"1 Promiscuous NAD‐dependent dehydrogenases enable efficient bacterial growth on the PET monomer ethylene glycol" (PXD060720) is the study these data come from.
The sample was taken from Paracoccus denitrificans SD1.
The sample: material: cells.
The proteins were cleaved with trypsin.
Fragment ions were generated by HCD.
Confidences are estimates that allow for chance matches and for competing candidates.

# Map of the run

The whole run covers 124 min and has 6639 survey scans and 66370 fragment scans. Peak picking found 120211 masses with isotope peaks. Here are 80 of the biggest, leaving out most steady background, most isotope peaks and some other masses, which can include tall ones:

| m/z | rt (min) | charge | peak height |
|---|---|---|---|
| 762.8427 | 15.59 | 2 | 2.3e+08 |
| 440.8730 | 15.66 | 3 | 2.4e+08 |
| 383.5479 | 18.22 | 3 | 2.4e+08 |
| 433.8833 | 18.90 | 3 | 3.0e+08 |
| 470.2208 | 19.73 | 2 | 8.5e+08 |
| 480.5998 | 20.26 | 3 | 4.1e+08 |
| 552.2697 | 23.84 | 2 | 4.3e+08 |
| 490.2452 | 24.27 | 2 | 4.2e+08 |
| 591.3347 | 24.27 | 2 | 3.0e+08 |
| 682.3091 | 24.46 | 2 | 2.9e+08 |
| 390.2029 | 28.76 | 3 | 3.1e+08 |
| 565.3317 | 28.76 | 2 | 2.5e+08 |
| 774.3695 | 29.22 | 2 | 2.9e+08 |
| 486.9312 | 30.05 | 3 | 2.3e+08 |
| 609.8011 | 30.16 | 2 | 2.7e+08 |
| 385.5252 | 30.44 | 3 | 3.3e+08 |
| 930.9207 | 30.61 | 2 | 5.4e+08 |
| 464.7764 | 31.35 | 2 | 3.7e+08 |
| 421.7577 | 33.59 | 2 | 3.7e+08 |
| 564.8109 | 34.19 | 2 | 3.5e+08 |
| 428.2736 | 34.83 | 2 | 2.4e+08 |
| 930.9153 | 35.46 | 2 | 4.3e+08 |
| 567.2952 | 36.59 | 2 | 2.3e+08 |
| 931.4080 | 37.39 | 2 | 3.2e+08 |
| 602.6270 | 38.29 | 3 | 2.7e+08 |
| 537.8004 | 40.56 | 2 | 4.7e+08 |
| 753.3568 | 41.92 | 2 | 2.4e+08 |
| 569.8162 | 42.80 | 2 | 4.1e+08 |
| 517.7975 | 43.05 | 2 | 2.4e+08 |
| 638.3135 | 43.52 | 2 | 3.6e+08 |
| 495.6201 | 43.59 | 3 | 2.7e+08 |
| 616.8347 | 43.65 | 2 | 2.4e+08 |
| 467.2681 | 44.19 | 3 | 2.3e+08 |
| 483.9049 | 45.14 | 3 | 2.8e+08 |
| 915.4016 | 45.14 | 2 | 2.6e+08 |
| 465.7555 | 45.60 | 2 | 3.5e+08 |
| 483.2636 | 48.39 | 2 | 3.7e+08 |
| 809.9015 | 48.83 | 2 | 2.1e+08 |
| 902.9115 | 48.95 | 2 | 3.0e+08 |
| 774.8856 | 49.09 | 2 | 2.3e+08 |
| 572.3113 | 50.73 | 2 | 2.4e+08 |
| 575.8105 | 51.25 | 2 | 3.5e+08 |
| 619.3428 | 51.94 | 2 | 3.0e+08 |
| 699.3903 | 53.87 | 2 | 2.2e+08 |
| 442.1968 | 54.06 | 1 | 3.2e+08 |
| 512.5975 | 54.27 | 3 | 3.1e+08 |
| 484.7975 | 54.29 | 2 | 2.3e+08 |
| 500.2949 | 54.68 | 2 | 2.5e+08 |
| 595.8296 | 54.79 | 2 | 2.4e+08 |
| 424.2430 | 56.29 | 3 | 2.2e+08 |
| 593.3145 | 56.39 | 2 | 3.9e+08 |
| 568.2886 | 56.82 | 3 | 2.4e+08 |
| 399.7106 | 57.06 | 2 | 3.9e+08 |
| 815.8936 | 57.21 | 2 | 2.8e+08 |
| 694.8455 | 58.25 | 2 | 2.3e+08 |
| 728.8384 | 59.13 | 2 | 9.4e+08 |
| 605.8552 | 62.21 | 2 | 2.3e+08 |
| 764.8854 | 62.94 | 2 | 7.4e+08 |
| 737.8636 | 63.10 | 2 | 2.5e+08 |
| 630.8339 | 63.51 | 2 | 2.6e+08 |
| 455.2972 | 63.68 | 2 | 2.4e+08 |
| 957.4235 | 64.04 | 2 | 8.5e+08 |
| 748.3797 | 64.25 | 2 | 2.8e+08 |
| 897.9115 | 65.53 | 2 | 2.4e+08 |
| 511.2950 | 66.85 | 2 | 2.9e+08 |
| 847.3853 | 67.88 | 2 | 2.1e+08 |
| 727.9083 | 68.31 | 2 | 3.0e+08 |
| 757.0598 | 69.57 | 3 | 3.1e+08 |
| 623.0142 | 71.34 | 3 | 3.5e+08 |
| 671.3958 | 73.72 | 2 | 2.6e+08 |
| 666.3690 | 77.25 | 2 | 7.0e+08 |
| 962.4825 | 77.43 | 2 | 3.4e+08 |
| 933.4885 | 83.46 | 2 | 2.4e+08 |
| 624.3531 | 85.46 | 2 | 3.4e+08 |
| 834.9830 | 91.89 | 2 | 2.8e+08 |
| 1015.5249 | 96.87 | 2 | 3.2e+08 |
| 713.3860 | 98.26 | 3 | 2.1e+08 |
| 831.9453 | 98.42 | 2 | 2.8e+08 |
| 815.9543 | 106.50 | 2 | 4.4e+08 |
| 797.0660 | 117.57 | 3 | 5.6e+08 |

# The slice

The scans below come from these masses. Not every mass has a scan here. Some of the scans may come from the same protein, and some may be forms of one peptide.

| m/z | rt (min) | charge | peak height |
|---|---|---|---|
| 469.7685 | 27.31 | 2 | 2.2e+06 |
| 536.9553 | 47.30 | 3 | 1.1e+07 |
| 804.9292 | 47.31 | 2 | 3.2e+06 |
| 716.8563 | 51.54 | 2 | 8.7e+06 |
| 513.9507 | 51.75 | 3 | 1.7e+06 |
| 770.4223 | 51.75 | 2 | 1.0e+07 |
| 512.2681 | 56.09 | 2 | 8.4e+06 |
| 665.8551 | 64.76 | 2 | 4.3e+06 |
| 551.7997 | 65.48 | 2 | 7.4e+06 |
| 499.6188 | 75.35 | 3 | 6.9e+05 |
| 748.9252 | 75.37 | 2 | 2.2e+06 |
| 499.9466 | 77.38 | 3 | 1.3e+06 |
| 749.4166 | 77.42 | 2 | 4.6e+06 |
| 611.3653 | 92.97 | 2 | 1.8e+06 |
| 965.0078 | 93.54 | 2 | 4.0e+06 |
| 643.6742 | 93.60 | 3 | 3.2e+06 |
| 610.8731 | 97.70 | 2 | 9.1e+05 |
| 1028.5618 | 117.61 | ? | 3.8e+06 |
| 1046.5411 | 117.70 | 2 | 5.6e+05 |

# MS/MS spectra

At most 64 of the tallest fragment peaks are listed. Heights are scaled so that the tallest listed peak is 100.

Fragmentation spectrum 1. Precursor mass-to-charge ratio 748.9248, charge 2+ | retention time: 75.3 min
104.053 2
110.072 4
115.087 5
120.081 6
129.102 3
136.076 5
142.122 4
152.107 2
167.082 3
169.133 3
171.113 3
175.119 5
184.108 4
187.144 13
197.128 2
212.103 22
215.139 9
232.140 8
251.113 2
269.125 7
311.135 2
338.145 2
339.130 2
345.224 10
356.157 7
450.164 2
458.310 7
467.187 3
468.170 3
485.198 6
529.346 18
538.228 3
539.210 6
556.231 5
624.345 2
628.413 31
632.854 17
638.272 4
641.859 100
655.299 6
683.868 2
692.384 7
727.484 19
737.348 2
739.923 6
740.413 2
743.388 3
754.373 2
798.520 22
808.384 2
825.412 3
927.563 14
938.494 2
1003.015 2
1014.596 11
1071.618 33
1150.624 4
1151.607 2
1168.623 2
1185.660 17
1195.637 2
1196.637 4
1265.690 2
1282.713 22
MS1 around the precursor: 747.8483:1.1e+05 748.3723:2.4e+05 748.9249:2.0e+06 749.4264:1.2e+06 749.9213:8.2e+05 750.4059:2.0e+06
Marked peaks:
175.119,y1
232.140,y2
345.224,y3
458.310,y4
529.346,y5
628.413,y6
727.484,y7
798.520,y8
927.563,y9
1014.596,y10
1071.618,y11
1185.660,y12
1282.713,y13
641.859,y13++
692.384,y14++
215.139,b2
1168.623,y12-NH3
632.854,y13-H2O++
683.868,y14-NH3++
197.128,b2-H2O
187.144,a2
739.923,precursor-H2O++
740.413,precursor-NH3++
171.113,int AV
184.108,int PN-CO
212.103,int PN
269.125,int PNG
356.157,int PNGS
485.198,int PNGSE
Rank 1: LTPNGSEAVVAILGR
Conf.: 99%
Could also be: none

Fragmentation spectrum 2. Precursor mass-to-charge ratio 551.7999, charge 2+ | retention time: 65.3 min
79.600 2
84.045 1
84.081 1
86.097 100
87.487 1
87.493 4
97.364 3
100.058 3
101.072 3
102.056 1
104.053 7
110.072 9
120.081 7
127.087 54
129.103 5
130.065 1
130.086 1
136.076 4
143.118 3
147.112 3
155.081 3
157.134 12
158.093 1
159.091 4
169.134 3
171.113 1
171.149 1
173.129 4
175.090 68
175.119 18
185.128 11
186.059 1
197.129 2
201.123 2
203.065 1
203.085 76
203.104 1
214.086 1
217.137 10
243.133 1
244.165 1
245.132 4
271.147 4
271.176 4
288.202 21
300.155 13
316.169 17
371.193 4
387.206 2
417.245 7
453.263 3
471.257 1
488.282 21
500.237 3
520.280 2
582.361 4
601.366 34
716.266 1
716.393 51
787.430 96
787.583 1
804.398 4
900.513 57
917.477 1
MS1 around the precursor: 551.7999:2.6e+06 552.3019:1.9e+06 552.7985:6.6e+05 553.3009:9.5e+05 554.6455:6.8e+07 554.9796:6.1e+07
Marked peaks:
175.119,y1
288.202,y2
417.245,y3
488.282,y4
601.366,y5
716.393,y6
787.430,y7
900.513,y8
203.085,b2
316.169,b3
387.206,b4
158.093,y1-NH3
271.176,y2-NH3
471.257,y4-NH3
175.090,a2
157.134,int IA-CO
185.128,int IA
217.137,int MI-CO
243.133,int EL
245.132,int MI
300.155,int IAD
371.193,int ADIA
84.045,imm. E-H2O
86.097,imm. L/I
102.056,imm. E
104.053,imm. M
Rank 1: AMIADIAELR
Conf.: 99%
Could also be: none

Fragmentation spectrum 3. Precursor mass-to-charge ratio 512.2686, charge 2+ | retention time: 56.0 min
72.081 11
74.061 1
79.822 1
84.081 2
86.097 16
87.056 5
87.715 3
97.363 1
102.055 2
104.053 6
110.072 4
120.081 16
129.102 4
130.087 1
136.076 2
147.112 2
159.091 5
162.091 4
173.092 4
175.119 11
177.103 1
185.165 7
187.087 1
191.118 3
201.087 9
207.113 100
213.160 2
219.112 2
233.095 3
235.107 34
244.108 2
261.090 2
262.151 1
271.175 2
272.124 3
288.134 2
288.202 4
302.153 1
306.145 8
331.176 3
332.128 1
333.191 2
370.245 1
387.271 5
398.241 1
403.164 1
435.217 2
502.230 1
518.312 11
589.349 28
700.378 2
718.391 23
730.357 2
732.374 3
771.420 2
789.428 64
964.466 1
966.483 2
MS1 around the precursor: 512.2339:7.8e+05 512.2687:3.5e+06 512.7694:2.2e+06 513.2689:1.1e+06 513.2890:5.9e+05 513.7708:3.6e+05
Marked peaks:
175.119,y1
288.202,y2
387.271,y3
518.312,y4
589.349,y5
718.391,y6
789.428,y7
235.107,b2
306.145,b3
271.175,y2-NH3
370.245,y3-NH3
700.378,y6-H2O
771.420,y7-H2O
288.134,b3-H2O
207.113,a2
173.092,int AE-CO
185.165,int VL-CO
191.118,int FA-CO
201.087,int AE
213.160,int VL
219.112,int FA
272.124,int AEA
302.153,int AMV
332.128,int EAM
403.164,int AEAM
72.081,imm. V
86.097,imm. L/I
102.055,imm. E
104.053,imm. M
120.081,imm. F
Rank 1: SFAEAMVLR
Conf.: 99%
Could also be: none

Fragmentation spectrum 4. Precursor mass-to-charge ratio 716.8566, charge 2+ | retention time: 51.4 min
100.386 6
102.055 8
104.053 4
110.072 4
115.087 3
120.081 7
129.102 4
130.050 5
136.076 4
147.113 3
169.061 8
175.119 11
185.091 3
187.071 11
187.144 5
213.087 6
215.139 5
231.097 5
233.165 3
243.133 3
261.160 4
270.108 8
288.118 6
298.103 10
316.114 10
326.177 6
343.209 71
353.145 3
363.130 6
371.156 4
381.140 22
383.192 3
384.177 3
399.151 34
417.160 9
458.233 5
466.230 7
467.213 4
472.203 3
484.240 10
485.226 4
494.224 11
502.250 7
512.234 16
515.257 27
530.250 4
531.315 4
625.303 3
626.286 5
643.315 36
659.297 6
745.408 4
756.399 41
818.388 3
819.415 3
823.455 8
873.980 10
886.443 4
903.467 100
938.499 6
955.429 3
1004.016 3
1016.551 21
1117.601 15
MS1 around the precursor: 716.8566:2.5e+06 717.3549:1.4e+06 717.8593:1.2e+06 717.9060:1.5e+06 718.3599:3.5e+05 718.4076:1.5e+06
Marked peaks:
175.119,y1
343.209,y3
458.233,y4
515.257,y5
643.315,y6
756.399,y7
903.467,y8
1016.551,y9
1117.601,y10
187.071,b2
316.114,b3
417.160,b4
530.250,b5
625.303,y6-H2O
626.286,y6-NH3
886.443,y8-NH3
169.061,b2-H2O
298.103,b3-H2O
399.151,b4-H2O
512.234,b5-H2O
659.297,b6-H2O
102.055,a1
288.118,a3
502.250,a5
185.091,int DP-CO
187.144,int TI-CO
213.087,int DP
215.139,int TI
231.097,int ET
233.165,int IF-CO
261.160,int IF
270.108,int GDP
120.081,imm. F
Rank 1: EGETIFLQGDPAR
Conf.: 99%
Could also be: none

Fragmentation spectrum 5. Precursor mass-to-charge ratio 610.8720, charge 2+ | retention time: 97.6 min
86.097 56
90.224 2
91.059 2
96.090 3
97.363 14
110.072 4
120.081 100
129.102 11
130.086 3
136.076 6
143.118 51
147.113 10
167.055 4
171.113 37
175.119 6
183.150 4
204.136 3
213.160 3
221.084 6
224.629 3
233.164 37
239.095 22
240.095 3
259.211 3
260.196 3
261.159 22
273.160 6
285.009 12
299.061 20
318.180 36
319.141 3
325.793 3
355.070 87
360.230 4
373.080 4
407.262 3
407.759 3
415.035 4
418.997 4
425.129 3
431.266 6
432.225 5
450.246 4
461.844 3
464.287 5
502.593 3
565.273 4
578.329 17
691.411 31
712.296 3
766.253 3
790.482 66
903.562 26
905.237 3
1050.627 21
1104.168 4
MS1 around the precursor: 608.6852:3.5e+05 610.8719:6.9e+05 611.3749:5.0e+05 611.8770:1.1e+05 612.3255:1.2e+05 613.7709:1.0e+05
Marked peaks:
147.113,y1
260.196,y2
407.262,y3
464.287,y4
578.329,y5
691.411,y6
790.482,y7
903.562,y8
1050.627,y9
171.113,b2
318.180,b3
431.266,b4
129.102,y1-H2O
130.086,y1-NH3
143.118,a2
213.160,int IV
233.164,int FI-CO
261.159,int FI
319.141,int NGF
360.230,int VFI
432.225,int LNGF
86.097,imm. L/I
120.081,imm. F
Rank 1: AVFIVLNGFIK
Conf.: 99%
Could also be: none

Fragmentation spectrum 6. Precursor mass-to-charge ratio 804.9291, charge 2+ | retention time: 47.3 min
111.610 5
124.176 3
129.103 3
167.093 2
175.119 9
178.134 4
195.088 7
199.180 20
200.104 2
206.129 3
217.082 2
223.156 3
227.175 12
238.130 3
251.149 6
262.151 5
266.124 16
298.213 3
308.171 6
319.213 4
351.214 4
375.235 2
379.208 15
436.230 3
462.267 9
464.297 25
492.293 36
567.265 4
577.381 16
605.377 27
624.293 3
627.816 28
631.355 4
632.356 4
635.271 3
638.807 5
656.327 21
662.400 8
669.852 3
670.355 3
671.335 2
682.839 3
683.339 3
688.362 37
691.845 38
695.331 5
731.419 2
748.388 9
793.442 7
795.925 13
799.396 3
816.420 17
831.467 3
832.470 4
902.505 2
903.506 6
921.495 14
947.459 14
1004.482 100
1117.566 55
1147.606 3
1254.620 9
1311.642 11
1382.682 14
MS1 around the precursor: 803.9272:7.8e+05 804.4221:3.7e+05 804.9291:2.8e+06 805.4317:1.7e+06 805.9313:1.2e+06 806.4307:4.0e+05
Marked peaks:
175.119,y1
262.151,y2
375.235,y3
462.267,y4
688.362,y6
816.420,y7
947.459,y8
1004.482,y9
1117.566,y10
1254.620,y11
627.816,y11++
1311.642,y12
656.327,y12++
1382.682,y13
691.845,y13++
748.388,y14++
227.175,b2
298.213,b3
492.293,b5
605.377,b6
662.400,b7
793.442,b8
921.495,b9
670.355,y6-H2O
671.335,y6-NH3
799.396,y7-NH3
682.839,y13-H2O++
683.339,y13-NH3++
199.180,a2
464.297,a5
577.381,a6
795.925,precursor-H2O++
167.093,int GH-CO
195.088,int GH
217.082,int ES
223.156,int HL-CO
251.149,int HL
266.124,int AGH
308.171,int GHL
379.208,int IAGH
Rank 1: LIAGHLGMQPESLSR
Conf.: 99%
Could also be: none

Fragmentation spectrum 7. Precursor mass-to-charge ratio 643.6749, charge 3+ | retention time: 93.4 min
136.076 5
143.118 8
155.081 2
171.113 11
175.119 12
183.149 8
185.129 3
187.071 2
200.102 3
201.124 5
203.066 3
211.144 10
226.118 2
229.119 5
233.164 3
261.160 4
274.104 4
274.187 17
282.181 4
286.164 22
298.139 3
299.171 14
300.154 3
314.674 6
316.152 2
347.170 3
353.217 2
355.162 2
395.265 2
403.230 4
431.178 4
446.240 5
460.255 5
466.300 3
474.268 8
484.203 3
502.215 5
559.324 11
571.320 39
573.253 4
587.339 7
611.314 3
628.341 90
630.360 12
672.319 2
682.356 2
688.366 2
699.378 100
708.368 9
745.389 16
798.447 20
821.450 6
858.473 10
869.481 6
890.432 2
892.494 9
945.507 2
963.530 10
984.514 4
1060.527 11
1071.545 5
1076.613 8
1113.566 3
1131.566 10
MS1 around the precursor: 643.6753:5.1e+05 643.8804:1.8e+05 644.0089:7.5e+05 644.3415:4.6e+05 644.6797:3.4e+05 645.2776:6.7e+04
Marked peaks:
175.119,y1
274.187,y2
403.230,y3
474.268,y4
571.320,y5
286.164,y5++
628.341,y6
314.674,y6++
699.378,y7
798.447,y8
869.481,y9
984.514,y10
1071.545,y11
171.113,b2
299.171,b3
446.240,b4
559.324,b5
630.360,b6
745.389,b7
858.473,b8
945.507,b9
1060.527,b10
1131.566,b11
611.314,y6-NH3
682.356,y7-NH3
1113.566,b11-H2O
143.118,a2
155.081,int GP
185.129,int LA
187.071,int AD
200.102,int AQ
201.124,int LS
203.066,int SD
226.118,int AGP
229.119,int DL
233.164,int FL-CO
261.160,int FL
274.104,int SDA
298.139,int PAE
300.154,int LAD
316.152,int DLS
347.170,int AQF
355.162,int GPAE
431.178,int DLSD
460.255,int AQFL
Rank 1: VAQFLADLSDAVAGPAEVR
Conf.: 99%
Could also be: none

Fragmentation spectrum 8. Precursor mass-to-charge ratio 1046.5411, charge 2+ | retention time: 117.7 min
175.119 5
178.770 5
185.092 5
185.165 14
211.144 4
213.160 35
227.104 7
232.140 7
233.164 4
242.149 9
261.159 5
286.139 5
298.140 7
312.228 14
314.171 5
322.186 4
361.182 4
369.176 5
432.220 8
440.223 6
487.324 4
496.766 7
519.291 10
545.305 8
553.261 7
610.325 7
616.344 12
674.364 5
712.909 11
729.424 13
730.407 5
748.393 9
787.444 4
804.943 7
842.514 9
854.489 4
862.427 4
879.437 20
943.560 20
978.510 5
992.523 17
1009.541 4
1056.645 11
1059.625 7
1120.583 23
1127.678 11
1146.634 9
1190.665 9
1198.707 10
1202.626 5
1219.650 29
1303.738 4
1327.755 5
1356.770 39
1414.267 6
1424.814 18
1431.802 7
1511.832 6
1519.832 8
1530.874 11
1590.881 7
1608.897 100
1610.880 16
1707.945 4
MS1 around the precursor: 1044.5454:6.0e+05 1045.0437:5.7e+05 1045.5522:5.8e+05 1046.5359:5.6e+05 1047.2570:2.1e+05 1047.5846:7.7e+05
Marked peaks: no assignments
Rank 1: none found

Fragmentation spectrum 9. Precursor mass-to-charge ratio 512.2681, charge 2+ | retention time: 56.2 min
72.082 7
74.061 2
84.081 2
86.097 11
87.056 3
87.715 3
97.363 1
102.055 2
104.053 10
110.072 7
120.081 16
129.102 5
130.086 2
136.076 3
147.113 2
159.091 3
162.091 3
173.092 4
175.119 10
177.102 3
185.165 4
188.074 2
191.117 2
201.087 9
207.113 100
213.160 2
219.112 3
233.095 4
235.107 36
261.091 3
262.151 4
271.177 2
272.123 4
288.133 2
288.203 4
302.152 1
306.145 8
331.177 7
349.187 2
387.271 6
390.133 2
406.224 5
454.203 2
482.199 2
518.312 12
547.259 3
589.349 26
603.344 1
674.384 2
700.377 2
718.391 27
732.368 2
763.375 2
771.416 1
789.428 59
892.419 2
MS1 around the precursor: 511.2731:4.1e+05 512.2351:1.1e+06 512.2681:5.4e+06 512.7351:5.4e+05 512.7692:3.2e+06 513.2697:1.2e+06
Same precursor as scan 3 and at about the same time. The peaks in common include scan 3's b3, y1, y2, y3, y4, y5, y6 and y7.
Marked peaks:
175.119,y1
288.203,y2
387.271,y3
518.312,y4
589.349,y5
718.391,y6
789.428,y7
235.107,b2
306.145,b3
271.177,y2-NH3
700.377,y6-H2O
771.416,y7-H2O
288.133,b3-H2O
207.113,a2
173.092,int AE-CO
185.165,int VL-CO
191.117,int FA-CO
201.087,int AE
213.160,int VL
219.112,int FA
272.123,int AEA
302.152,int AMV
72.082,imm. V
86.097,imm. L/I
102.055,imm. E
104.053,imm. M
120.081,imm. F
Rank 1: SFAEAMVLR
Conf.: 99%
Could also be: none

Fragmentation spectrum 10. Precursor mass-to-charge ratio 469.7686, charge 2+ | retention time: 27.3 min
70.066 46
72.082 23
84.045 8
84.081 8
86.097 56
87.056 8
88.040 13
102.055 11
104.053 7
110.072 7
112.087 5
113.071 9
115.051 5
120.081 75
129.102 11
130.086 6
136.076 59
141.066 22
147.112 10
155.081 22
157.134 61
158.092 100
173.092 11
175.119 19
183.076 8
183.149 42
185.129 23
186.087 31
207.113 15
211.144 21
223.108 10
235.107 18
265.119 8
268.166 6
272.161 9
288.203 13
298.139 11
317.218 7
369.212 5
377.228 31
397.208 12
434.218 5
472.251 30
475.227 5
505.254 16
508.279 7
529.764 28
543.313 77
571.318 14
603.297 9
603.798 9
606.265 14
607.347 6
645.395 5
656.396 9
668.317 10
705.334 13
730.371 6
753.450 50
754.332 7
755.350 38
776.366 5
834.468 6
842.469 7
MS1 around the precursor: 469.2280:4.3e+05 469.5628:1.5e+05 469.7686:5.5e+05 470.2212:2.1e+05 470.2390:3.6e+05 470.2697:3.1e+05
Marked peaks:
147.112,y1
317.218,y3
543.313,y5
272.161,y5++
656.396,y6
753.450,y7
377.228,y7++
186.087,b2
129.102,y1-H2O
130.086,y1-NH3
87.056,a1
158.092,a2
298.139,int PEA
397.208,int PEAV
508.279,int PLPEA
607.347,int PLPEAV
70.066,imm. P
72.082,imm. V
84.045,imm. E-H2O
84.081,imm. K-NH3
86.097,imm. L/I
102.055,imm. E
Rank 1: NAPLPEAVK
Conf.: 99%
Could also be: none
Likely interfering peptide: ALSYAMQR, 2+, precursor 470.24. Ions: y1 175.119, b2 185.129, y3 434.218, y4 505.254, y5 668.317, y6 755.350

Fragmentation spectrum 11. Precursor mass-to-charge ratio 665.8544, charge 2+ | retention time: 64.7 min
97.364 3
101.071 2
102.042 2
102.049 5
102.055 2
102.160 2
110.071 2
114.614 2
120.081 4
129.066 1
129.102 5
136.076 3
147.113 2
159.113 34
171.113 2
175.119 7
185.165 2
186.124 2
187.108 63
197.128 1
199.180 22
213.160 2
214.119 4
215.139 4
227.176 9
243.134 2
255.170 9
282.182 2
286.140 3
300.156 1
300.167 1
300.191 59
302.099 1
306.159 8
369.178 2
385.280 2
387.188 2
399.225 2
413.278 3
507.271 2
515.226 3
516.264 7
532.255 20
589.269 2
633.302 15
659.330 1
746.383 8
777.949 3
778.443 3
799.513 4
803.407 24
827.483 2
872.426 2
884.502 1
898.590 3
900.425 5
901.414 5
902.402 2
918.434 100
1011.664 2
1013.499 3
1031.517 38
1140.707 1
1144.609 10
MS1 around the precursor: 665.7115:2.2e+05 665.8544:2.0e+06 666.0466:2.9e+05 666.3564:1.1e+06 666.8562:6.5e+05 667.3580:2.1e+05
Marked peaks:
175.119,y1
306.159,y2
532.255,y4
633.302,y5
746.383,y6
803.407,y7
918.434,y8
1031.517,y9
516.264,y9++
1144.609,y10
187.108,b2
300.191,b3
413.278,b4
515.226,y4-NH3
900.425,y8-H2O
901.414,y8-NH3
1013.499,y9-H2O
282.182,b3-H2O
159.113,a2
385.280,a4
171.113,int GL
185.165,int VL-CO
197.128,int LT-H2O
199.180,int LL-CO
213.160,int VL
215.139,int LT
227.176,int LL
286.140,int LN(+0.98)G
387.188,int N(+0.98)GLT
399.225,int LLN(+0.98)G
102.055,imm. E
Rank 1: SVLLN(+0.98)GLTPEMR
Conf.: 99%
Could also be: none

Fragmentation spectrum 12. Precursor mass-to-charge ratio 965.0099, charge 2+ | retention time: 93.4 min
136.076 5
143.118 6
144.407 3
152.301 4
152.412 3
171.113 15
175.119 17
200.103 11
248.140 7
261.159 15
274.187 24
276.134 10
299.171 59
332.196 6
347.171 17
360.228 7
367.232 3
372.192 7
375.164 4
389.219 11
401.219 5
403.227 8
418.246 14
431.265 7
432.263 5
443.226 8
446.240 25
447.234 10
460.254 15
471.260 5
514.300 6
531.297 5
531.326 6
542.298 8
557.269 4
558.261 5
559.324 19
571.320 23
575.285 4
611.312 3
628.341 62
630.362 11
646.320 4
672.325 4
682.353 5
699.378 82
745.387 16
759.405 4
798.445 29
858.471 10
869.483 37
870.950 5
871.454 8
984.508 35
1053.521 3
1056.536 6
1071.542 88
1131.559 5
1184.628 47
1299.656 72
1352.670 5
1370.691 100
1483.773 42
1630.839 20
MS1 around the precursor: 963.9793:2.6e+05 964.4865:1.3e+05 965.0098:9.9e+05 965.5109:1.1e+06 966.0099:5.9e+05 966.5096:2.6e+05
Same neutral mass as scan 7, in a different charge state and at about the same time. Shared peaks include that scan's y3, y5, y6, y7, y8, y9, y10 and y11.
Marked peaks:
175.119,y1
274.187,y2
403.227,y3
571.320,y5
628.341,y6
699.378,y7
798.445,y8
869.483,y9
984.508,y10
1071.542,y11
1184.628,y12
1299.656,y13
1370.691,y14
1483.773,y15
1630.839,y16
171.113,b2
299.171,b3
446.240,b4
559.324,b5
630.362,b6
745.387,b7
858.471,b8
1131.559,b11
611.312,y6-NH3
682.353,y7-NH3
1053.521,y11-H2O
1352.670,y14-H2O
870.950,y17-H2O++
542.298,b5-NH3
143.118,a2
418.246,a4
531.326,a5
200.103,int AQ
248.140,int QF-CO
261.159,int FL
276.134,int QF
332.196,int FLA
347.171,int AQF
389.219,int QFL
460.254,int AQFL
871.454,y17-H2O++ iso1
Rank 1: VAQFLADLSDAVAGPAEVR
Conf.: 99%
Could also be: none

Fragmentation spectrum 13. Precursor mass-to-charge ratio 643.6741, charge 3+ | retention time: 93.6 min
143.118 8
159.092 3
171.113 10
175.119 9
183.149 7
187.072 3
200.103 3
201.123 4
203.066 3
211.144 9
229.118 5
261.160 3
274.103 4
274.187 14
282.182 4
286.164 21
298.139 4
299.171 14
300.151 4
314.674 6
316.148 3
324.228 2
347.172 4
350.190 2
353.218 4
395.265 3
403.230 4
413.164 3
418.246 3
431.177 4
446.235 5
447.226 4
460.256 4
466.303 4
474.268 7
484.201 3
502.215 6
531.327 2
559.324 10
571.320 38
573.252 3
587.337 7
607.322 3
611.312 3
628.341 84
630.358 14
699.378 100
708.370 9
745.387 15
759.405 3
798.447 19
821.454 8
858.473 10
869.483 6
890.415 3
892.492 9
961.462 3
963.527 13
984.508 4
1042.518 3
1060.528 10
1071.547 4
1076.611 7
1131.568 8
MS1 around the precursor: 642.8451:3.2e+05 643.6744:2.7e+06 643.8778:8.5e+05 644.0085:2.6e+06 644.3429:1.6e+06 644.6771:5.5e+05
Same precursor as scan 7 and at about the same time. Shared peaks include scan 7's y5++, y6, y6++, y7, y8, y9, y10 and y11.
Marked peaks:
175.119,y1
274.187,y2
403.230,y3
474.268,y4
571.320,y5
286.164,y5++
628.341,y6
314.674,y6++
699.378,y7
350.190,y7++
798.447,y8
869.483,y9
984.508,y10
1071.547,y11
171.113,b2
299.171,b3
446.235,b4
559.324,b5
630.358,b6
745.387,b7
858.473,b8
1060.528,b10
1131.568,b11
611.312,y6-NH3
1042.518,b10-H2O
143.118,a2
418.246,a4
531.327,a5
187.072,int AD
200.103,int AQ
201.123,int LS
203.066,int SD
229.118,int DL
261.160,int FL
274.103,int SDA
298.139,int PAE
316.148,int DLS
347.172,int AQF
431.177,int DLSD
447.226,int FLAD
460.256,int AQFL
Rank 1: VAQFLADLSDAVAGPAEVR
Conf.: 99%
Could also be: none
Likely interfering peptide: LPLAAITSIMTR, 2+, precursor 643.88. Ions: b2 211.144, b3 324.228, b4 395.265, b5 466.303, y5 607.322, y6 708.370, y7 821.454, y8 892.492, y9 963.527, y10 1076.611

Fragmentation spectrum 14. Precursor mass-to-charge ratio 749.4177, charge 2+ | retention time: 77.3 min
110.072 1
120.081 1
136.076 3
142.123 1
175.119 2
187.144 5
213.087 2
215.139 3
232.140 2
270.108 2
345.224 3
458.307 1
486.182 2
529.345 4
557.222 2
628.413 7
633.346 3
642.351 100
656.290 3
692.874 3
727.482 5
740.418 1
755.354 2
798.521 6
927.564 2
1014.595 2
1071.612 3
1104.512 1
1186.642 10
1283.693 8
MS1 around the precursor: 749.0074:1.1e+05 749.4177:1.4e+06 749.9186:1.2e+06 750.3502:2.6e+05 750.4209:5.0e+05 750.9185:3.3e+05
Against scan 1, the neutral mass is about 0.99 Da heavier. The peaks in common include scan 1's y4, y5, y6, y7, y8, y9, y10 and y11. Moved by the same mass, divided by the ion's charge: scan 1's y12 to 1186.642, y13 to 1283.693, y13++ to 642.351, y14++ to 692.874.
Marked peaks:
175.119,y1
232.140,y2
345.224,y3
458.307,y4
529.345,y5
628.413,y6
727.482,y7
798.521,y8
927.564,y9
1014.595,y10
1071.612,y11
1186.642,y12
1283.693,y13
642.351,y13++
692.874,y14++
215.139,b2
633.346,y13-H2O++
187.144,a2
740.418,precursor-H2O++
213.087,int PN(+0.98)
270.108,int PN(+0.98)G
486.182,int PN(+0.98)GSE
557.222,int PN(+0.98)GSEA
Rank 1: LTPN(+0.98)GSEAVVAILGR
Conf.: 99%
Could also be: none

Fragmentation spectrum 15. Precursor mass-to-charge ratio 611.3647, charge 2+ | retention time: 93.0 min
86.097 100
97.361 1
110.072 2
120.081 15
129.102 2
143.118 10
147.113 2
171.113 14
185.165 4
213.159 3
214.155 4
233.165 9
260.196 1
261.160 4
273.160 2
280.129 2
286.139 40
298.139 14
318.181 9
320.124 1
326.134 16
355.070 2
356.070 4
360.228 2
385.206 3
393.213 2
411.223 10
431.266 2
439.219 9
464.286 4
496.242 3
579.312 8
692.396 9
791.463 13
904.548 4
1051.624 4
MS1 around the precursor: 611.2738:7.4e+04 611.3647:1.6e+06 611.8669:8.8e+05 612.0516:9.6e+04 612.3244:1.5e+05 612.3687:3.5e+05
Against scan 5, this peptide measures about 0.99 Da heavier. Recurring here: that scan's b2, b3, b4, y1, y2 and y4. Moved by the same mass: that scan's y5 to 579.312, y6 to 692.396, y7 to 791.463, y8 to 904.548, y9 to 1051.624.
Marked peaks:
147.113,y1
260.196,y2
464.286,y4
579.312,y5
692.396,y6
791.463,y7
904.548,y8
1051.624,y9
171.113,b2
318.181,b3
431.266,b4
129.102,y1-H2O
143.118,a2
185.165,int IV-CO
213.159,int IV
233.165,int FI-CO
261.160,int FI
286.139,int LN(+0.98)G
320.124,int N(+0.98)GF
360.228,int VFI
385.206,int VLN(+0.98)G
86.097,imm. L/I
120.081,imm. F
Rank 1: AVFIVLN(+0.98)GFIK
Conf.: 99%
Could also be: none

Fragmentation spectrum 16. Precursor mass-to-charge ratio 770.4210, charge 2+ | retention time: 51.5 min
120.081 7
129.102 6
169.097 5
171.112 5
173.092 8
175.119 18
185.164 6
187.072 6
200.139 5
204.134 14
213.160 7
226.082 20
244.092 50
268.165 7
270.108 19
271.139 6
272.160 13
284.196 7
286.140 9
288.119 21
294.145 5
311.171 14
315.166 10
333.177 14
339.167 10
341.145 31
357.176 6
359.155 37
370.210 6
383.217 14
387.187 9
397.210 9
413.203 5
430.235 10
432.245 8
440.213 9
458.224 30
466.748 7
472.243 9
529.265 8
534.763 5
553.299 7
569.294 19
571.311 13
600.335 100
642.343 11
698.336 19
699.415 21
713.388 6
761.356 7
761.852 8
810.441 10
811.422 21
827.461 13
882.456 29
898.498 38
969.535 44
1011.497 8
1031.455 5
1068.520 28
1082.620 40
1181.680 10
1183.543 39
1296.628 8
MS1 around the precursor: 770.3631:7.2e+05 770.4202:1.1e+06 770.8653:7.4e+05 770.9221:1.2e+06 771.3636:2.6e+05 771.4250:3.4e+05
Marked peaks:
204.134,y2
333.177,y3
432.245,y4
600.335,y6
827.461,y8
898.498,y9
969.535,y10
1082.620,y11
1181.680,y12
187.072,b2
288.119,b3
359.155,b4
458.224,b5
571.311,b6
642.343,b7
713.388,b8
129.102,y1-H2O
315.166,y3-H2O
810.441,y8-NH3
270.108,b3-H2O
341.145,b4-H2O
440.213,b5-H2O
553.299,b6-H2O
169.097,int PA
171.112,int AV
173.092,int TA
185.164,int VL-CO
213.160,int VL
268.165,int VPA
271.139,int AAQ
272.160,int TAV
284.196,int AVL
286.140,int VEG
370.210,int AAQV
387.187,int DTAV
397.210,int PAVE
Rank 1: ADTAVLAAQVPAVEGK
Conf.: 99%
Could also be: none
Likely interfering peptide: ENIDGEALEWAHR, 2+, precursor 770.36. Ions: y1 175.119, b2 244.092, b3 357.176, y3 383.217, y4 569.294, y5 698.336, y6 811.422, y7 882.456, y8 1011.497, y9 1068.520, y10 1183.543, y11 1296.628

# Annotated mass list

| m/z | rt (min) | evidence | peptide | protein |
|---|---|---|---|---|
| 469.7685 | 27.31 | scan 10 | NAPLPEAVK | Putative transcriptional regulator, Crp/Fnr family (A1B4X1) |
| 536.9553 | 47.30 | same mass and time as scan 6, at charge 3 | LIAGHLGMQPESLSR | Putative transcriptional regulator, Crp/Fnr family (A1B4X1) |
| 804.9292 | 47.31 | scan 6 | LIAGHLGMQPESLSR | Putative transcriptional regulator, Crp/Fnr family (A1B4X1) |
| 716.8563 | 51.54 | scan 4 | EGETIFLQGDPAR | Putative transcriptional regulator, Crp/Fnr family (A1B4X1) |
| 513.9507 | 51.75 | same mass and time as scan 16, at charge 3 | ADTAVLAAQVPAVEGK | SufBD protein (A1B939) |
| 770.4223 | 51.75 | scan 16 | ADTAVLAAQVPAVEGK | SufBD protein (A1B939) |
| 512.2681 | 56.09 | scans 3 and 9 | SFAEAMVLR | Putative transcriptional regulator, Crp/Fnr family (A1B4X1) |
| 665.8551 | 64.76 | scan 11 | SVLLN(+0.98)GLTPEMR | Putative transcriptional regulator, Crp/Fnr family (A1B4X1) |
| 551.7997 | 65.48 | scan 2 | AMIADIAELR | Putative transcriptional regulator, Crp/Fnr family (A1B4X1) |
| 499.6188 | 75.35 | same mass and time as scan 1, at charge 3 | LTPNGSEAVVAILGR | Putative transcriptional regulator, Crp/Fnr family (A1B4X1) |
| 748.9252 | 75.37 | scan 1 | LTPNGSEAVVAILGR | Putative transcriptional regulator, Crp/Fnr family (A1B4X1) |
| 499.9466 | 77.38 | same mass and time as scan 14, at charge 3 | LTPN(+0.98)GSEAVVAILGR | Putative transcriptional regulator, Crp/Fnr family (A1B4X1) |
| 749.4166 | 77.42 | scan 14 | LTPN(+0.98)GSEAVVAILGR | Putative transcriptional regulator, Crp/Fnr family (A1B4X1) |
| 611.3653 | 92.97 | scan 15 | AVFIVLN(+0.98)GFIK | Putative transcriptional regulator, Crp/Fnr family (A1B4X1) |
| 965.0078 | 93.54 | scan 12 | VAQFLADLSDAVAGPAEVR | Putative transcriptional regulator, Crp/Fnr family (A1B4X1) |
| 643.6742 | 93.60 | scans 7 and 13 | VAQFLADLSDAVAGPAEVR | Putative transcriptional regulator, Crp/Fnr family (A1B4X1) |
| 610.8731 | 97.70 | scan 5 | AVFIVLNGFIK | Putative transcriptional regulator, Crp/Fnr family (A1B4X1) |
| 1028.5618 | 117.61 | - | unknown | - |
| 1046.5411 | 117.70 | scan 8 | unknown | - |

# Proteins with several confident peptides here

- Scans 1, 2, 3, 4, 5, 6, 7, 9, 10, 11, 12, 13, 14 and 15: 9 peptides of Putative transcriptional regulator, Crp/Fnr family (Pden_2478, A1B4X1). These scans cover residues 27-35, 37-48, 62-85, 89-103, 106-114, 179-197, 204-218 and 235-244 of its 249 residues.